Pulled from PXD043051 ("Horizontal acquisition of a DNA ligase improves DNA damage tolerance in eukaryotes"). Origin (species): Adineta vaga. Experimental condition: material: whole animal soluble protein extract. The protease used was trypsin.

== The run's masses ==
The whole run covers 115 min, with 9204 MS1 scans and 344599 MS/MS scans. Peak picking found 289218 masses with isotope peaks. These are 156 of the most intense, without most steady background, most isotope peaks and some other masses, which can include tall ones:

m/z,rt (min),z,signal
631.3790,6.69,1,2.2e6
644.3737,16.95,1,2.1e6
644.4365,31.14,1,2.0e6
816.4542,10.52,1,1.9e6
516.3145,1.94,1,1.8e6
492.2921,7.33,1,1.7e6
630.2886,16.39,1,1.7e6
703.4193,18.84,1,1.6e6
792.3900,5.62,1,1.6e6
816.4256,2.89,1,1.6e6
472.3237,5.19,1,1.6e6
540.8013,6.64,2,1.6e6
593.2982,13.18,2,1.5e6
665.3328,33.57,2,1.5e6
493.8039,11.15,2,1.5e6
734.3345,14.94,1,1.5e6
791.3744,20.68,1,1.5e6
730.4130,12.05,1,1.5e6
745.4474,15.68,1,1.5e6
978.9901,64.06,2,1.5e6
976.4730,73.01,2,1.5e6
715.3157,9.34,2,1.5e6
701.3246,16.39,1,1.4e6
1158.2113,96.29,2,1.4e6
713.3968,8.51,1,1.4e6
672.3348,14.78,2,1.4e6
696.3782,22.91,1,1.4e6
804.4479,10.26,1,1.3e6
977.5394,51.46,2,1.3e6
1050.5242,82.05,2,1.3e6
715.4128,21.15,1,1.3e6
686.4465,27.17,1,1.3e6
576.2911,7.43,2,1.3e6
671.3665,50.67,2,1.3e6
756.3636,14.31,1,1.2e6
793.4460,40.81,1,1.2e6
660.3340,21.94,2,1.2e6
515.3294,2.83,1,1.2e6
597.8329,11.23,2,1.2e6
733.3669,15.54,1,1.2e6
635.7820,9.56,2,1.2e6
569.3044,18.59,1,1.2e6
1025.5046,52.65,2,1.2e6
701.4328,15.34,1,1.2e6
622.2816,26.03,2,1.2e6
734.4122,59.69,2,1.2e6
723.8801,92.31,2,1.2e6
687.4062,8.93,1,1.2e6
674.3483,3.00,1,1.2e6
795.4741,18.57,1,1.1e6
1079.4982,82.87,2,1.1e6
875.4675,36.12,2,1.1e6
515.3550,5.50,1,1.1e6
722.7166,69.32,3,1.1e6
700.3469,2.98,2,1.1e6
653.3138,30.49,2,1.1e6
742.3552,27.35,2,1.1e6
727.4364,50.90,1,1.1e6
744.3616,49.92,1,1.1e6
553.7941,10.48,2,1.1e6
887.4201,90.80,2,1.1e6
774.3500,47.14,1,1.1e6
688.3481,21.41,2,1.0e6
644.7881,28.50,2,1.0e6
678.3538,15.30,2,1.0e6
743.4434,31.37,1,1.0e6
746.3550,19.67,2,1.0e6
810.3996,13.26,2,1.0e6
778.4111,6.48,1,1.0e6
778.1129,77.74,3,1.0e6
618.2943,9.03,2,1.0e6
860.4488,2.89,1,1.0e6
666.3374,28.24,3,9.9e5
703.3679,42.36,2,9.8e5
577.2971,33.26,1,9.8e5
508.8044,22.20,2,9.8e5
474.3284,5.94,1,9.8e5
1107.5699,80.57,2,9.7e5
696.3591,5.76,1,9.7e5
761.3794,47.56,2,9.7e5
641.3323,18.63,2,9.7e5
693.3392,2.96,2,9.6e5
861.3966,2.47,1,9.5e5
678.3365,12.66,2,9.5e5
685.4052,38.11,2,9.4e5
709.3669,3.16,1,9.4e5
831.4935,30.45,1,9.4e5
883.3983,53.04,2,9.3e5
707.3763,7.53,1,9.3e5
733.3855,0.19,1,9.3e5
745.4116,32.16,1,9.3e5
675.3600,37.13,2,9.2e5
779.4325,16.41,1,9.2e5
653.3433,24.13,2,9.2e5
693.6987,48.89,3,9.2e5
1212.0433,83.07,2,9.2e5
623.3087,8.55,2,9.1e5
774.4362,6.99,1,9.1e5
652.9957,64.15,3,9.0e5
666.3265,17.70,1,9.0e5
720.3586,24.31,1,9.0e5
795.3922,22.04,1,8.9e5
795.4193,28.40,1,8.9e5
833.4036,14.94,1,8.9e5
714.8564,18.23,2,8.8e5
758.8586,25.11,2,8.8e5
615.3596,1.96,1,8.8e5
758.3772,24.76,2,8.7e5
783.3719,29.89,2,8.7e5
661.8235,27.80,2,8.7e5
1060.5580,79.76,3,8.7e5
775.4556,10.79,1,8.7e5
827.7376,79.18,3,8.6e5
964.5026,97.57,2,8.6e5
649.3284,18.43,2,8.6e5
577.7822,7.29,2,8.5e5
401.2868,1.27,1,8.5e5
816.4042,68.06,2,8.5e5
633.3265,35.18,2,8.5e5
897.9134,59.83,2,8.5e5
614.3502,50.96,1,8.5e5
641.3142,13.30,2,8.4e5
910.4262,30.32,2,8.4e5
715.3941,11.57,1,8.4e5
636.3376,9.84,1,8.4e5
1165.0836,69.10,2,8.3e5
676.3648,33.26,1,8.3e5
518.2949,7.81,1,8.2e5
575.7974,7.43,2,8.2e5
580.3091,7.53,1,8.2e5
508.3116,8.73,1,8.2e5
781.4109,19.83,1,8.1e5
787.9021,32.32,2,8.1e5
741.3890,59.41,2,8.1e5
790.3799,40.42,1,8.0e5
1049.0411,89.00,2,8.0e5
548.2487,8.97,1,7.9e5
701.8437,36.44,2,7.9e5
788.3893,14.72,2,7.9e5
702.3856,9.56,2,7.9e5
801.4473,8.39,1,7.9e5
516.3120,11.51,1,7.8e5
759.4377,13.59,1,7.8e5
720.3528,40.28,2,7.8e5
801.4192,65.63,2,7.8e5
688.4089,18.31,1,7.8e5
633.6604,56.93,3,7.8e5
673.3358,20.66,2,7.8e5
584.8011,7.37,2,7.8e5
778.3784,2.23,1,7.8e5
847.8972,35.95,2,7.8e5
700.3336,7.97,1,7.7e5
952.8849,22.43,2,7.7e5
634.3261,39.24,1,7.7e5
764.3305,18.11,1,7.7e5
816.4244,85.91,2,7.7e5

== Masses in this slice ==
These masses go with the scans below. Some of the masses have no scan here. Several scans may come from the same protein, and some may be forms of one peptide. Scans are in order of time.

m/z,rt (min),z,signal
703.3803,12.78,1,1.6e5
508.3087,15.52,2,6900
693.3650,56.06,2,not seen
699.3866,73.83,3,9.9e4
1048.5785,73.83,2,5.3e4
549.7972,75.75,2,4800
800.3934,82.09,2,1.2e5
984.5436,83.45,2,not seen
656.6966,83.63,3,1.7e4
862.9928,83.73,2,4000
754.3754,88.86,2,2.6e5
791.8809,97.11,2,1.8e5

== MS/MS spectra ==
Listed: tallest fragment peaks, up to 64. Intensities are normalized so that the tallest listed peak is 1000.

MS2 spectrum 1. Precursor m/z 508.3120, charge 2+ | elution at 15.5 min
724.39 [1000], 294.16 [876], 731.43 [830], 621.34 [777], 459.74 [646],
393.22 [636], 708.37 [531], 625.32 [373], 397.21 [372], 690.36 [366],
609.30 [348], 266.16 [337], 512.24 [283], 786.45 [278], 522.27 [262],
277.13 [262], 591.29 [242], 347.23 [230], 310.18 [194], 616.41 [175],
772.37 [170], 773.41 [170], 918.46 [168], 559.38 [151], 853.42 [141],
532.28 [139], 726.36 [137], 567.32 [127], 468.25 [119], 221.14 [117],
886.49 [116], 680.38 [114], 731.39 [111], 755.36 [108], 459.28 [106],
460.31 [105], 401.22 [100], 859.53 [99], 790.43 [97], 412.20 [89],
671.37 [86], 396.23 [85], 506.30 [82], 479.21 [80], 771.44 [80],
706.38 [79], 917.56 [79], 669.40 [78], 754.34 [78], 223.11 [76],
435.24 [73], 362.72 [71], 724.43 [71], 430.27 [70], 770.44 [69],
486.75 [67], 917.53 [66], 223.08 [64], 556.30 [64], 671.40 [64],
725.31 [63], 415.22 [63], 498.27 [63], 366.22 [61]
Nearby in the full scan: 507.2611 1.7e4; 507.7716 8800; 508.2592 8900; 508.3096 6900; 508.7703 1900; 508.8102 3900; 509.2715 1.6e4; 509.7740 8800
Fragment matches: y3 +TVK = 347.23 | y4 +I = 460.31 | y5 +V = 559.38 | y6 +G = 616.41 | y7 +D = 731.43 | y7++ = 366.22 | y8 +K = 859.53 | y8++ = 430.27 | b6 = 556.30 | b7 +I = 669.40 | b8 +T = 770.44
Putative peptide: VGKDGVITVK
Confidence in the match: probable

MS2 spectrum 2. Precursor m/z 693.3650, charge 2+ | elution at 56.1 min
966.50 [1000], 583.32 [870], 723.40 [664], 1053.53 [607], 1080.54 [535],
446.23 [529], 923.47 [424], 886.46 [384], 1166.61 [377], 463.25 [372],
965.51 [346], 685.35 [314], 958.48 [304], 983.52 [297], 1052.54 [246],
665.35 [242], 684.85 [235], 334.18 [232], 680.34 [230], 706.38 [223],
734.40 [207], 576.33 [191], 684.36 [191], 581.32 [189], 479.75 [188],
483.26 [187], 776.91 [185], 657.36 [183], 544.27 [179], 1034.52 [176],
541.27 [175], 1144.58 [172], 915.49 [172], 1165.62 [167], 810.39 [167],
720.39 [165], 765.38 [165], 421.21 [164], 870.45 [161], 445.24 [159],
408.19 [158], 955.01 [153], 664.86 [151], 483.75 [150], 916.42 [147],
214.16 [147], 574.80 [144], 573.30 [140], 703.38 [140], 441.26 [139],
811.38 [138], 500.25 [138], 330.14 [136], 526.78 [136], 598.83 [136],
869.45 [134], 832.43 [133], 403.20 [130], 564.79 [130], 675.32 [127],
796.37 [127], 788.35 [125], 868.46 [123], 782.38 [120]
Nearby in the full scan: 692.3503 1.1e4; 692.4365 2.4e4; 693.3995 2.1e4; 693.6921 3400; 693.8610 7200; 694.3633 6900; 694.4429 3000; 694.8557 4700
Fragment matches: y4 = 463.25 | y5 +I = 576.33 | y6 +F = 723.40 | y7 +Y = 886.46 | y8 +P = 983.52 | y9 +S(-h2o) = 1052.54 | y9++ = 526.78 | y10 +I = 1165.62 | y10++ = 583.32 | y11++ +Y = 664.86 | b3 +GYI = 334.18 | b4 +S(-h2o) = 403.20 | b5 +P = 500.25 | b7 +YF = 810.39 | b8 +I = 923.47 | y4-H2O = 445.24 | y4-NH3 = 446.23 | y6-NH3 = 706.38 | y7-H2O = 868.46 | y7-NH3 = 869.45 | y8-H2O = 965.51 | y8-NH3 = 966.50 | y8-H2O++ = 483.26 | y8-NH3++ = 483.75 | y9-H2O = 1034.52 | y10-NH3++ = 574.80 | a7 = 782.38 | parent-H2O++ = 684.36 | parent-NH3++ = 684.85 | internal-S(-h2o)PY = 330.14 | internal-PYF = 408.19 | y11++ isotope = 665.35 | parent-NH3++ isotope = 685.35
Putative peptide: GYIS(-h2o)PYFINTTK
Confidence in the match: favoured

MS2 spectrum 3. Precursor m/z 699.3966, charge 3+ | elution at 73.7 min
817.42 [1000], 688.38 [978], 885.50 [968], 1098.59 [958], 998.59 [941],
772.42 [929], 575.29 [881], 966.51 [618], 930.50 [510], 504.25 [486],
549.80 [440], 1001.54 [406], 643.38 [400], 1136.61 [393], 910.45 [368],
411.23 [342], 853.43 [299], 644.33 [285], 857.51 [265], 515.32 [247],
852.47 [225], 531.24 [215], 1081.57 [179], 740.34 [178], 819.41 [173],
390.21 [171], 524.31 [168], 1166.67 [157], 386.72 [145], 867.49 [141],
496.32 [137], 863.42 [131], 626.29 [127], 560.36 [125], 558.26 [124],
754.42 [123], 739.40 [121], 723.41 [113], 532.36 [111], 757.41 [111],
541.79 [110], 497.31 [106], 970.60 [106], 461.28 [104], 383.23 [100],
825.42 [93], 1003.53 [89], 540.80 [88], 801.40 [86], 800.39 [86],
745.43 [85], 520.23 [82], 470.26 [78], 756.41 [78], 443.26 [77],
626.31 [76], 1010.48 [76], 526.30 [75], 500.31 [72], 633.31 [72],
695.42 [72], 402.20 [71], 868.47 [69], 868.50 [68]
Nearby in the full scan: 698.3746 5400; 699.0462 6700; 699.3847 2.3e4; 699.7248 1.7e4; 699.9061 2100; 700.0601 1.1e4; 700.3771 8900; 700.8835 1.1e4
Fragment matches: y3 +SQR = 390.21 | y4 +N = 504.25 | y5 +A = 575.29 | y6 +L = 688.38 | y7 +E = 817.42 | y8 +L = 930.50 | y9 +A = 1001.54 | y10 +P = 1098.59 | y10++ = 549.80 | b5 = 515.32 | b6 +Q = 643.38 | b7 +E = 772.42 | b7++ = 386.72 | b8 +L = 885.50 | b8++ = 443.26 | b9 +I = 998.59 | b11 +PA = 1166.67 | y7-NH3 = 800.39 | y10-NH3 = 1081.57 | y10-H2O++ = 540.80 | b5-H2O = 497.31 | b7-H2O = 754.42 | b8-H2O = 867.49 | a8 = 857.51 | a9 = 970.60 | internal-PALE = 411.23 | internal-VQEL = 470.26 | internal-PALEL = 524.31 | y7-NH3 isotope = 801.40
Putative peptide: KLSSVQELIPALELANSQR
Confidence in the match: uncertain
Other candidates: KISSVQELIPALELANSQR (uncertain)
I/L variants: identical fragment masses.
Probable second peptide in the scan: FIQFMVLDEEK, charge 2, m/z 699.85; its peaks: y4 = 520.23 | y5 = 633.31 | y7 = 863.42 | y8 = 1010.48

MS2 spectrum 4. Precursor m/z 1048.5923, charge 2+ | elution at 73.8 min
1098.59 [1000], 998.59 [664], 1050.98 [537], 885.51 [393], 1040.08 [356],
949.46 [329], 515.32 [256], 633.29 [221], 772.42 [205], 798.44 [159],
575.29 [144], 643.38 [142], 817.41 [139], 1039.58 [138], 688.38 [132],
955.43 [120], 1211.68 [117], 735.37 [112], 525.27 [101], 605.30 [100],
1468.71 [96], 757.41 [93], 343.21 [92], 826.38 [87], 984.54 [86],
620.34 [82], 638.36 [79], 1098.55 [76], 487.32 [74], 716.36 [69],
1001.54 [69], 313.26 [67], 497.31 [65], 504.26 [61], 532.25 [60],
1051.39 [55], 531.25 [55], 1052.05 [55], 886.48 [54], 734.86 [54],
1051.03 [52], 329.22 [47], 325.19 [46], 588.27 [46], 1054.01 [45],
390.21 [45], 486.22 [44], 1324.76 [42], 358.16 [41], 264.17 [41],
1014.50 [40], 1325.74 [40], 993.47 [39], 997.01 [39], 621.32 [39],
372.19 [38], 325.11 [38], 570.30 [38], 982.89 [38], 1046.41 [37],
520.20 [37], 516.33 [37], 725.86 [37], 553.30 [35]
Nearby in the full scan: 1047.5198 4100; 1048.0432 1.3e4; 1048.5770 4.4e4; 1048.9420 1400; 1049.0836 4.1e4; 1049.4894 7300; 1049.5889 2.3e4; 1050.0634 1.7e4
Fragment matches: y3 +SQR = 390.21 | y4 +N = 504.26 | y5 +A = 575.29 | y6 +L = 688.38 | y7 +E = 817.41 | y9 +AL = 1001.54 | y10 +P = 1098.59 | y11 +I = 1211.68 | y12 +L = 1324.76 | y18++ = 984.54 | b3 +KLS = 329.22 | b5 +SV = 515.32 | b6 +Q = 643.38 | b7 +E = 772.42 | b8 +L = 885.51 | b9 +I = 998.59 | b5-H2O = 497.31 | parent-H2O++ = 1039.58 | parent-NH3++ = 1040.08
Putative peptide: KLSSVQELIPALELANSQR
Confidence in the match: uncertain
Other candidates: KISSVQELIPALELANSQR (uncertain)
I/L variants: identical fragment masses.

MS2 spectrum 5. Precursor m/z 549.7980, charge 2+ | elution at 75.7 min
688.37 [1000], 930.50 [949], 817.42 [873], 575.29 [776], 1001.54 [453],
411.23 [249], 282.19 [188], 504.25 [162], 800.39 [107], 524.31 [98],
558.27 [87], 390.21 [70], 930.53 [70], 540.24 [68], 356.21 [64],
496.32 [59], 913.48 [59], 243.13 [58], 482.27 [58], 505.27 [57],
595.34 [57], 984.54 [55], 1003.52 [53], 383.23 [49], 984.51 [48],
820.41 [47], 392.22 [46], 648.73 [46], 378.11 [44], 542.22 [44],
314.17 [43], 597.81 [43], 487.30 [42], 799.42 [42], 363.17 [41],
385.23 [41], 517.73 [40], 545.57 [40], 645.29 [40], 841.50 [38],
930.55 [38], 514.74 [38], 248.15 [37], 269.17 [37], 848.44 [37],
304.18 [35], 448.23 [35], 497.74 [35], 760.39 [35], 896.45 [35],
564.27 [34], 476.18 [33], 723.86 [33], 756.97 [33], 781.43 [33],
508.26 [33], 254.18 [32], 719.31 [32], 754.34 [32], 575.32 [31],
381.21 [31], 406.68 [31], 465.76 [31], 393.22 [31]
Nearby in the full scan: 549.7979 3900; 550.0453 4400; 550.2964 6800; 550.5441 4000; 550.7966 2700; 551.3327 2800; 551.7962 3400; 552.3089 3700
Fragment matches: y3 +SQR = 390.21 | y4 +N = 504.25 | y5 +A = 575.29 | y6 +L = 688.37 | y7 +E = 817.42 | y8 +L = 930.50 | y8++ = 465.76 | y9 +A = 1001.54 | b3 +PAL = 282.19 | b4 +E = 411.23 | b5 +L = 524.31 | b6 +A = 595.34 | y5-NH3 = 558.27 | y7-H2O = 799.42 | y7-NH3 = 800.39 | y8-NH3 = 913.48 | y9-NH3 = 984.51 | b4-H2O = 393.22 | a3 = 254.18 | a4 = 383.23 | internal-LE = 243.13 | internal-ALE = 314.17
Putative peptide: PALELANSQR
Confidence in the match: secure

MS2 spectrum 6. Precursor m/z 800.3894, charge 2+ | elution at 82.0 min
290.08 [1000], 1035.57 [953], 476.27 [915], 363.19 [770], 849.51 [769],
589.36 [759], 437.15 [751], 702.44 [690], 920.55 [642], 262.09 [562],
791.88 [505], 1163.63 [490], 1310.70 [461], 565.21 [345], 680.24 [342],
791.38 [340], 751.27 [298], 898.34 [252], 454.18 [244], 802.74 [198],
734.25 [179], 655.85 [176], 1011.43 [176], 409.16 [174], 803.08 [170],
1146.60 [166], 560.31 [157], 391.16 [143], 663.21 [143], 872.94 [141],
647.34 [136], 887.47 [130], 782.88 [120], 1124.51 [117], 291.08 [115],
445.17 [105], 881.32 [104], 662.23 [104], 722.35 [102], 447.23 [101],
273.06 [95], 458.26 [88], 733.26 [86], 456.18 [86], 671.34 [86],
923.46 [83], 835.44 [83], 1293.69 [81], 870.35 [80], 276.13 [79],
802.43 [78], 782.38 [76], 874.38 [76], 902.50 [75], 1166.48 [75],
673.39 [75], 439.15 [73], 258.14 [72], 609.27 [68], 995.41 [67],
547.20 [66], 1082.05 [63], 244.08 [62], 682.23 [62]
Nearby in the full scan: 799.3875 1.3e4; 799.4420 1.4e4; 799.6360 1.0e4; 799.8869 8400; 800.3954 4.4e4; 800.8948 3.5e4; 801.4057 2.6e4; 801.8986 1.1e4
Fragment matches: y3 +SEK = 363.19 | y4 +I = 476.27 | y5 +L = 589.36 | y6 +L = 702.44 | y7 +F = 849.51 | y8 +A = 920.55 | y9 +D = 1035.57 | y10 +Q = 1163.63 | y11 +F = 1310.70 | y11++ = 655.85 | b2 +C(cam)E = 290.08 | b3 +F = 437.15 | b4 +Q = 565.21 | b5 +D = 680.24 | b6 +A = 751.27 | b7 +F = 898.34 | b8 +L = 1011.43 | b9 +L = 1124.51 | y2-H2O = 258.14 | y4-H2O = 458.26 | y10-NH3 = 1146.60 | y11-NH3 = 1293.69 | y11-NH3++ = 647.34 | b4-H2O = 547.20 | b5-H2O = 662.23 | b5-NH3 = 663.21 | b6-H2O = 733.26 | b6-NH3 = 734.25 | b7-NH3 = 881.32 | a2 = 262.09 | a3 = 409.16 | a7 = 870.35 | parent-H2O++ = 791.38 | parent-NH3++ = 791.88 | internal-FQ = 276.13 | internal-FQD = 391.16 | internal-DAFL = 447.23
Putative peptide: C(cam)EFQDAFLLISEK
Confidence in the match: secure

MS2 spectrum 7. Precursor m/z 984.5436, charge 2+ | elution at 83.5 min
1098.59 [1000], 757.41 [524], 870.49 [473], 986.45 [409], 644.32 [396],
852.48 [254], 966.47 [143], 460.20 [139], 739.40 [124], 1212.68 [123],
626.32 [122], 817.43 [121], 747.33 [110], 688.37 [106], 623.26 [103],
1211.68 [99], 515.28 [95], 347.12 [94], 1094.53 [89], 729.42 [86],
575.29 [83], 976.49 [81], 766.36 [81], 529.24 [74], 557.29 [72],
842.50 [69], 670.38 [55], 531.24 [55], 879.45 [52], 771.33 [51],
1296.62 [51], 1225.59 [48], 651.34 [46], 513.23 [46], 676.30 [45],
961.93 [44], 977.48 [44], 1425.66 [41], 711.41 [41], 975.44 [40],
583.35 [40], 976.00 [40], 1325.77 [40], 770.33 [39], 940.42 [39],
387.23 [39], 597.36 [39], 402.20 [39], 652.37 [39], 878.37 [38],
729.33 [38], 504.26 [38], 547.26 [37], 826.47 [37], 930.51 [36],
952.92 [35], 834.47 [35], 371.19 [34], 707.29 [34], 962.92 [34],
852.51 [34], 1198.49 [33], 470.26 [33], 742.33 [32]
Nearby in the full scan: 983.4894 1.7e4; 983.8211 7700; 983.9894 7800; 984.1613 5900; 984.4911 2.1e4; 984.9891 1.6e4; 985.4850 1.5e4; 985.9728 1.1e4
Fragment matches: y4 = 504.26 | y5 +A = 575.29 | y6 +L = 688.37 | y8 +LE = 930.51 | y10 +PA = 1098.59 | y11 +I = 1211.68 | b4 = 387.23 | b5 +Q = 515.28 | b6 +E = 644.32 | b7 +L = 757.41 | b8 +I = 870.49 | b6-H2O = 626.32 | b7-H2O = 739.40 | b8-H2O = 852.48 | a7 = 729.42 | a8 = 842.50 | internal-SSVQ = 402.20 | internal-VQEL = 470.26 | y11 isotope = 1212.68
Putative peptide: LSSVQELIPALELANSQR
Confidence in the match: uncertain
Other candidates: ISSVQELIPALELANSQR (uncertain)
I/L variants: identical fragment masses.

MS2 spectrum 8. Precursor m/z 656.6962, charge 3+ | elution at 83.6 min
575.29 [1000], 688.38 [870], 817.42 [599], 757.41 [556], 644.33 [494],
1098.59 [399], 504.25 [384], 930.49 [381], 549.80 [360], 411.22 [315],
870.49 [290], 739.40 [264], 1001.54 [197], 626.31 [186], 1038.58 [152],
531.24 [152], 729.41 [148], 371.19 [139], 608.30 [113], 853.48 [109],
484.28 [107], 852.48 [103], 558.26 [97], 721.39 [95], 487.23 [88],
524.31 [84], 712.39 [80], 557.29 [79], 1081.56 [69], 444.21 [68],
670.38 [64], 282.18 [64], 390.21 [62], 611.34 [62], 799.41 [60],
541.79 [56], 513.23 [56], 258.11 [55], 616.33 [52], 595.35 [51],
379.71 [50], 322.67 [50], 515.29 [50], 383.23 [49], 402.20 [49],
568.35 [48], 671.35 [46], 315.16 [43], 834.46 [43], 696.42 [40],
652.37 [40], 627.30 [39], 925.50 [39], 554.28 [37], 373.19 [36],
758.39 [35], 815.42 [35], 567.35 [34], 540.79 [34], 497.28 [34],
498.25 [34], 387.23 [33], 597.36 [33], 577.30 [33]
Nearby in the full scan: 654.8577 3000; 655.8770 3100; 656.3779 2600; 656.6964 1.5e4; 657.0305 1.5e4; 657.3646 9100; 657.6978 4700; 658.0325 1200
Fragment matches: y3 +SQR = 390.21 | y4 +N = 504.25 | y5 +A = 575.29 | y6 +L = 688.38 | y7 +E = 817.42 | y8 +L = 930.49 | y9 +A = 1001.54 | y10 +P = 1098.59 | y10++ = 549.80 | b4 = 387.23 | b5 +Q = 515.29 | b6 +E = 644.33 | b7 +L = 757.41 | b8 +I = 870.49 | b10 +PA = 1038.58 | y3-NH3 = 373.19 | y4-NH3 = 487.23 | y5-H2O = 557.29 | y5-NH3 = 558.26 | y6-NH3 = 671.35 | y7-H2O = 799.41 | y10-NH3 = 1081.56 | y10-H2O++ = 540.79 | b5-H2O = 497.28 | b5-NH3 = 498.25 | b6-H2O = 626.31 | b6-NH3 = 627.30 | b7-H2O = 739.40 | b8-H2O = 852.48 | a6 = 616.33 | a7 = 729.41 | internal-IPA = 282.18 | internal-SVQ = 315.16 | internal-QEL = 371.19 | internal-SSVQ = 402.20 | internal-PALE = 411.22 | internal-SVQE = 444.21 | internal-QELI = 484.28 | internal-PALEL = 524.31 | internal-PALELA = 595.35 | b8-H2O isotope = 853.48
Putative peptide: LSSVQELIPALELANSQR
Confidence in the match: uncertain
Other candidates: ISSVQELIPALELANSQR (uncertain)
I/L variants: identical fragment masses.

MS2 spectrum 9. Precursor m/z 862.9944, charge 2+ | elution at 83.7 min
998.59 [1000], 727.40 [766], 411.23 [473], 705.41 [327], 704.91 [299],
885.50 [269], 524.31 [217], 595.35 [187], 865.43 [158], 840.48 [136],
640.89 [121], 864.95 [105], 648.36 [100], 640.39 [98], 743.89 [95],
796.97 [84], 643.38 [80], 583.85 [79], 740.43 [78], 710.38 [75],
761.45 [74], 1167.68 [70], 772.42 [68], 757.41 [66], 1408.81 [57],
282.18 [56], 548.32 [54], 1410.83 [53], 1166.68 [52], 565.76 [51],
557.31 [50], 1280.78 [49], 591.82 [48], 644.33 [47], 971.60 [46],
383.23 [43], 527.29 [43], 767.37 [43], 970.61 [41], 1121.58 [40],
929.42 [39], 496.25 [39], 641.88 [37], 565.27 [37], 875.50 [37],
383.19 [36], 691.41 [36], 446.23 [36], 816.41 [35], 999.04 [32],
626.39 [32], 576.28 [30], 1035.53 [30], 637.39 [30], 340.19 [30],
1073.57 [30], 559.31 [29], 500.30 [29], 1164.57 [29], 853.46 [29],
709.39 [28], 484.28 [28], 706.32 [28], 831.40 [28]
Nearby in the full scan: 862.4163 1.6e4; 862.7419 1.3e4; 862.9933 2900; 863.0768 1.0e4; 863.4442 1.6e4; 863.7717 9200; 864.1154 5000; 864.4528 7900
Fragment matches: y4 = 446.23 | y5 +L = 559.31 | y7 +PA = 727.40 | y8 +I = 840.48 | b6 = 643.38 | b7 +E = 772.42 | b8 +L = 885.50 | b9 +I = 998.59 | b10++ +P = 548.32 | b11 +A = 1166.68 | b11++ = 583.85 | b12++ +L = 640.39 | b13 +E = 1408.81 | b13++ = 704.91 | b14++ +L = 761.45 | b15++ +A = 796.97 | y7-H2O = 709.39 | y7-NH3 = 710.38 | internal-IPA = 282.18 | internal-PALE = 411.23 | internal-QELI = 484.28 | internal-PALEL = 524.31 | internal-PALELA = 595.35 | b12++ isotope = 640.89 | b13++ isotope = 705.41 | b11 isotope = 1167.68
Putative peptide: KLSSVQELIPALELAN
Confidence in the match: uncertain
Other candidates: KISSVQELIPALELAN (uncertain)
I/L variants: identical fragment masses.

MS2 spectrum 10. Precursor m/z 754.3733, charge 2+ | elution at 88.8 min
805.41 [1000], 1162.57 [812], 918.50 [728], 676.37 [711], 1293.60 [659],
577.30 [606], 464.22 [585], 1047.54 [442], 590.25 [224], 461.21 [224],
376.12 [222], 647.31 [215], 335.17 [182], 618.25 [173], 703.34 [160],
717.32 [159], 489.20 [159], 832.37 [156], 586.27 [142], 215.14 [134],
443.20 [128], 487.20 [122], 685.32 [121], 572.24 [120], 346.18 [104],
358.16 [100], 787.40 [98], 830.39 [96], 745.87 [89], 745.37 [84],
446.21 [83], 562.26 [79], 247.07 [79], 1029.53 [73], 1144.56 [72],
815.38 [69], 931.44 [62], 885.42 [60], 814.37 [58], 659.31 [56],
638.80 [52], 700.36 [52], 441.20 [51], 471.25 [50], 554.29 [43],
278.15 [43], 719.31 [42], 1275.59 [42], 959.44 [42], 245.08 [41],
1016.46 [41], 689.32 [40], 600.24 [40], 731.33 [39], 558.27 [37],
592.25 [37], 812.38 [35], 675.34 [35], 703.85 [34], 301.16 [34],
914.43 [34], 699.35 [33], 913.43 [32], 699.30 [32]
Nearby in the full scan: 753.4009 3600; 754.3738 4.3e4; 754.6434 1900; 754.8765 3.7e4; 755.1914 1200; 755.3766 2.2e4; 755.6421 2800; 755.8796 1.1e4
Fragment matches: y2 +MK = 278.15 | y3 +G = 335.17 | y4 +E = 464.22 | y5 +I = 577.30 | y6 +V = 676.37 | y7 +E = 805.41 | y8 +L = 918.50 | y9 +E = 1047.54 | y10 +D = 1162.57 | y11 +M = 1293.60 | y11++ = 647.31 | y12++ +L = 703.85 | b2 +TL = 215.14 | b3 +M = 346.18 | b4 +D = 461.21 | b5 +E = 590.25 | b6 +L = 703.34 | b7 +E = 832.37 | b8 +V = 931.44 | y4-H2O = 446.21 | y7-H2O = 787.40 | y9-H2O = 1029.53 | y10-H2O = 1144.56 | y11-H2O = 1275.59 | b4-H2O = 443.20 | b5-H2O = 572.24 | b6-H2O = 685.32 | b7-H2O = 814.37 | b8-H2O = 913.43 | a5 = 562.26 | a6 = 675.34 | parent-H2O++ = 745.37 | internal-DE = 245.08 | internal-MD = 247.07 | internal-DEL = 358.16 | internal-MDE = 376.12 | internal-ELEV = 471.25 | internal-DELE = 487.20 | internal-LMDE = 489.20 | parent-H2O++ isotope = 745.87 | b8-H2O isotope = 914.43
Putative peptide: TLMDELEVIEGMK
Confidence in the match: secure

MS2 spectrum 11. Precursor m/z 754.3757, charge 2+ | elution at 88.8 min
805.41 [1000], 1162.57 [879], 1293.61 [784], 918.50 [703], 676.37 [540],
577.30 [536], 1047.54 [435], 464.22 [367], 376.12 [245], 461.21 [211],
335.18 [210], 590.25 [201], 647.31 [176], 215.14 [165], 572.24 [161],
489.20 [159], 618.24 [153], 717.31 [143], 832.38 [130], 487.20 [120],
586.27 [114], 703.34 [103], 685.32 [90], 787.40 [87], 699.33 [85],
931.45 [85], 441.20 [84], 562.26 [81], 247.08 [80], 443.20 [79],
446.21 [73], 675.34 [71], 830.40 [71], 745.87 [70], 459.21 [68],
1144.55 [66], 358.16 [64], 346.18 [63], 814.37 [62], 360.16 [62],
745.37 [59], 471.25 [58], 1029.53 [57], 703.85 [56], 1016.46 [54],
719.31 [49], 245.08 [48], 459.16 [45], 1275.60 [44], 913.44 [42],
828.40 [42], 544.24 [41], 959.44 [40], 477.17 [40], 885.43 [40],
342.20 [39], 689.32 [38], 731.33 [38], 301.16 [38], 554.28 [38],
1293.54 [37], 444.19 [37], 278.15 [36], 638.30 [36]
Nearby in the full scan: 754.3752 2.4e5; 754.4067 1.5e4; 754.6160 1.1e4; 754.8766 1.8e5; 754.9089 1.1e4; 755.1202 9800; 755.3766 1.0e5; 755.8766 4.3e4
Same precursor as scan 10 and at about the same time. Recurring here: scan 10's y6, y7, y8, y9, y10, y11, y11++ and y12++.
Fragment matches: y2 +MK = 278.15 | y3 +G = 335.18 | y4 +E = 464.22 | y5 +I = 577.30 | y6 +V = 676.37 | y7 +E = 805.41 | y8 +L = 918.50 | y9 +E = 1047.54 | y10 +D = 1162.57 | y11 +M = 1293.61 | y11++ = 647.31 | y12++ +L = 703.85 | b2 +TL = 215.14 | b3 +M = 346.18 | b4 +D = 461.21 | b5 +E = 590.25 | b6 +L = 703.34 | b7 +E = 832.38 | b8 +V = 931.45 | y4-H2O = 446.21 | y7-H2O = 787.40 | y9-H2O = 1029.53 | y10-H2O = 1144.55 | y11-H2O = 1275.60 | y11-H2O++ = 638.30 | b4-H2O = 443.20 | b5-H2O = 572.24 | b6-H2O = 685.32 | b7-H2O = 814.37 | b8-H2O = 913.44 | a5 = 562.26 | a6 = 675.34 | parent-H2O++ = 745.37 | internal-DE = 245.08 | internal-MD = 247.08 | internal-LEV = 342.20 | internal-DEL = 358.16 | internal-LMD = 360.16 | internal-MDE = 376.12 | internal-ELEV = 471.25 | internal-DELE = 487.20 | internal-LMDE = 489.20 | parent-H2O++ isotope = 745.87
Putative peptide: TLMDELEVIEGMK
Confidence in the match: secure

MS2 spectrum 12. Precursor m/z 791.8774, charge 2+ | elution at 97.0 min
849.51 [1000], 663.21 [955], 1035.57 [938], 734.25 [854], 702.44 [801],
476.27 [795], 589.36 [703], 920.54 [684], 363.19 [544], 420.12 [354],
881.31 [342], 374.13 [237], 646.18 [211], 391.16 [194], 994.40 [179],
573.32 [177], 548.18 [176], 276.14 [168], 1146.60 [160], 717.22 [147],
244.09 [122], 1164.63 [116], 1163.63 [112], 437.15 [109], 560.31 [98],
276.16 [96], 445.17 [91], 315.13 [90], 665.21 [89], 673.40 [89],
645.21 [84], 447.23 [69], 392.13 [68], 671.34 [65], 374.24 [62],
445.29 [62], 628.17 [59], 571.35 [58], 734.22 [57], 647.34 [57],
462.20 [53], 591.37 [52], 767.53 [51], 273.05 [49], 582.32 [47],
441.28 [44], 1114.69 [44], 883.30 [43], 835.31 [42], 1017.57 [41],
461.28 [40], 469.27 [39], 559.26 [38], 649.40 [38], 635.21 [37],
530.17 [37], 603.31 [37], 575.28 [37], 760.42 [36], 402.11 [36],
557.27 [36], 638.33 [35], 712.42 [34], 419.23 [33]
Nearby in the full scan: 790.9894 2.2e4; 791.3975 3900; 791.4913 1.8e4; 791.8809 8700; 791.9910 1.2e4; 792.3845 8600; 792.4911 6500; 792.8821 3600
Relative to scan 6, this peptide measures about 17.02 Da lighter. The peaks in common include that scan's y3, y4, y5, y6, y7, y8, y9 and y10. Shifted by that mass: that scan's b2 to 273.05, b3 to 420.12, b4 to 548.18, b5 to 663.21, b6 to 734.25.
Fragment matches: y2 +EK = 276.16 | y3 +S = 363.19 | y4 +I = 476.27 | y5 +L = 589.36 | y6 +L = 702.44 | y7 +F = 849.51 | y8 +A = 920.54 | y9 +D = 1035.57 | y10 +Q = 1163.63 | y10++ = 582.32 | b2 +C(pyrocam)E = 273.05 | b3 +F = 420.12 | b4 +Q = 548.18 | b5 +D = 663.21 | b6 +A = 734.25 | b7 +F = 881.31 | b8 +L = 994.40 | y5-H2O = 571.35 | y9-H2O = 1017.57 | y10-NH3 = 1146.60 | y10-H2O++ = 573.32 | y11-NH3++ = 647.34 | b3-H2O = 402.11 | b4-H2O = 530.17 | b5-NH3 = 646.18 | b6-NH3 = 717.22 | a3 = 392.13 | a5 = 635.21 | internal-QD = 244.09 | internal-FQ = 276.14 | internal-QDA = 315.13 | internal-FLL = 374.24 | internal-FQD = 391.16 | internal-DAFL = 447.23 | internal-FQDA = 462.20 | y10 isotope = 1164.63
Putative peptide: C(pyrocam)EFQDAFLLISEK
Confidence in the match: favoured

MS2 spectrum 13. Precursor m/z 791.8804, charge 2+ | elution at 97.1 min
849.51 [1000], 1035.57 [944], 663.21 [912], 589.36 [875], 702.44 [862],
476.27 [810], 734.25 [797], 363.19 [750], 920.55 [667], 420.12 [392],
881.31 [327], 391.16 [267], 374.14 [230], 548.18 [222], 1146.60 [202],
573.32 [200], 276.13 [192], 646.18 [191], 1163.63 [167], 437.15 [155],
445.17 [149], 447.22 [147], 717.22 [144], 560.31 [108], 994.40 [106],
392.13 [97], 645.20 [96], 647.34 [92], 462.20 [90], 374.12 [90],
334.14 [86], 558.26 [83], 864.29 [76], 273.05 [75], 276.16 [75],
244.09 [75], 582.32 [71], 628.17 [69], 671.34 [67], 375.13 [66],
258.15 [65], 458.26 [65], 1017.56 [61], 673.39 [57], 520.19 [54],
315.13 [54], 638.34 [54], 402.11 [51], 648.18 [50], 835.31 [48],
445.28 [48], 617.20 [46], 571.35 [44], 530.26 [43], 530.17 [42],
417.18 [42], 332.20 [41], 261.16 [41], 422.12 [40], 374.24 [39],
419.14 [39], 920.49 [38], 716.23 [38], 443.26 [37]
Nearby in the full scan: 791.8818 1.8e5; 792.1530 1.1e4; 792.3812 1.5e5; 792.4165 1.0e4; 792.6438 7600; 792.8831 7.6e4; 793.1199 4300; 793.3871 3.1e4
Compared with scan 6, this peptide measures about 17.02 Da lighter. Recurring here: scan 6's y3, y4, y5, y6, y7, y8, y9 and y10. Shifted by that mass: scan 6's b3 to 420.12, b4 to 548.18, b5 to 663.21, b6 to 734.25, b7 to 881.31.
Fragment matches: y2 +EK = 276.16 | y3 +S = 363.19 | y4 +I = 476.27 | y5 +L = 589.36 | y6 +L = 702.44 | y7 +F = 849.51 | y8 +A = 920.55 | y9 +D = 1035.57 | y10 +Q = 1163.63 | y10++ = 582.32 | b2 +C(pyrocam)E = 273.05 | b3 +F = 420.12 | b4 +Q = 548.18 | b5 +D = 663.21 | b6 +A = 734.25 | b7 +F = 881.31 | b8 +L = 994.40 | y2-H2O = 258.15 | y4-H2O = 458.26 | y5-H2O = 571.35 | y9-H2O = 1017.56 | y10-NH3 = 1146.60 | y10-H2O++ = 573.32 | y11-NH3++ = 647.34 | b3-H2O = 402.11 | b4-H2O = 530.17 | b5-H2O = 645.20 | b5-NH3 = 646.18 | b6-H2O = 716.23 | b6-NH3 = 717.22 | b7-NH3 = 864.29 | a3 = 392.13 | a4 = 520.19 | internal-QD = 244.09 | internal-FL = 261.16 | internal-FQ = 276.13 | internal-QDA = 315.13 | internal-AFL = 332.20 | internal-DAF = 334.14 | internal-FLL = 374.24 | internal-FQD = 391.16 | internal-AFLL = 445.28 | internal-DAFL = 447.22 | internal-FQDA = 462.20
Putative peptide: C(pyrocam)EFQDAFLLISEK
Confidence in the match: favoured

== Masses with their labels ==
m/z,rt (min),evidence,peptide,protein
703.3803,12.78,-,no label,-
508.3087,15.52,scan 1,VGKDGVITVK,Heat shock protein 60 (A0A814CMJ6) (or a close relative)
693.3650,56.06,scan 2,GYIS(-h2o)PYFINTTK (uncertain),"Heat shock protein 60 (A0A814CMJ6), if the peptide is right"
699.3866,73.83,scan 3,KLSSVQELIPALELANSQR (I or L uncertain),Heat shock protein 60 (A0A814CMJ6)
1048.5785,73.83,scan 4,KLSSVQELIPALELANSQR (I or L uncertain),Heat shock protein 60 (A0A814CMJ6)
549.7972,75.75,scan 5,PALELANSQR,Heat shock protein 60 (A0A814CMJ6)
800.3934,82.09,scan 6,C(cam)EFQDAFLLISEK,Heat shock protein 60 (A0A814CMJ6)
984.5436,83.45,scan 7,LSSVQELIPALELANSQR (I or L uncertain),Heat shock protein 60 (A0A814CMJ6)
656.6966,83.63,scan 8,LSSVQELIPALELANSQR (I or L uncertain),Heat shock protein 60 (A0A814CMJ6)
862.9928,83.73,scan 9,KLSSVQELIPALELAN (I or L uncertain),Heat shock protein 60 (A0A814CMJ6)
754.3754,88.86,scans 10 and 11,TLMDELEVIEGMK,Heat shock protein 60 (A0A814CMJ6)
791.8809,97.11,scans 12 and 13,C(pyrocam)EFQDAFLLISEK (uncertain),"Heat shock protein 60 (A0A814CMJ6), if the peptide is right"

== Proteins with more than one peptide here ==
- Scans 1, 3, 4, 5, 6, 7, 8, 9, 10 and 11: 7 peptides of Heat shock protein 60 (EDS130_LOCUS11884, A0A814CMJ6, Adineta ricciae). These scans cover residues 234-243, 247-259 and 278-309 of its 622 residues. 1 of the peptides could also come from a close relative. Scans 2, 12 and 13 may belong here too.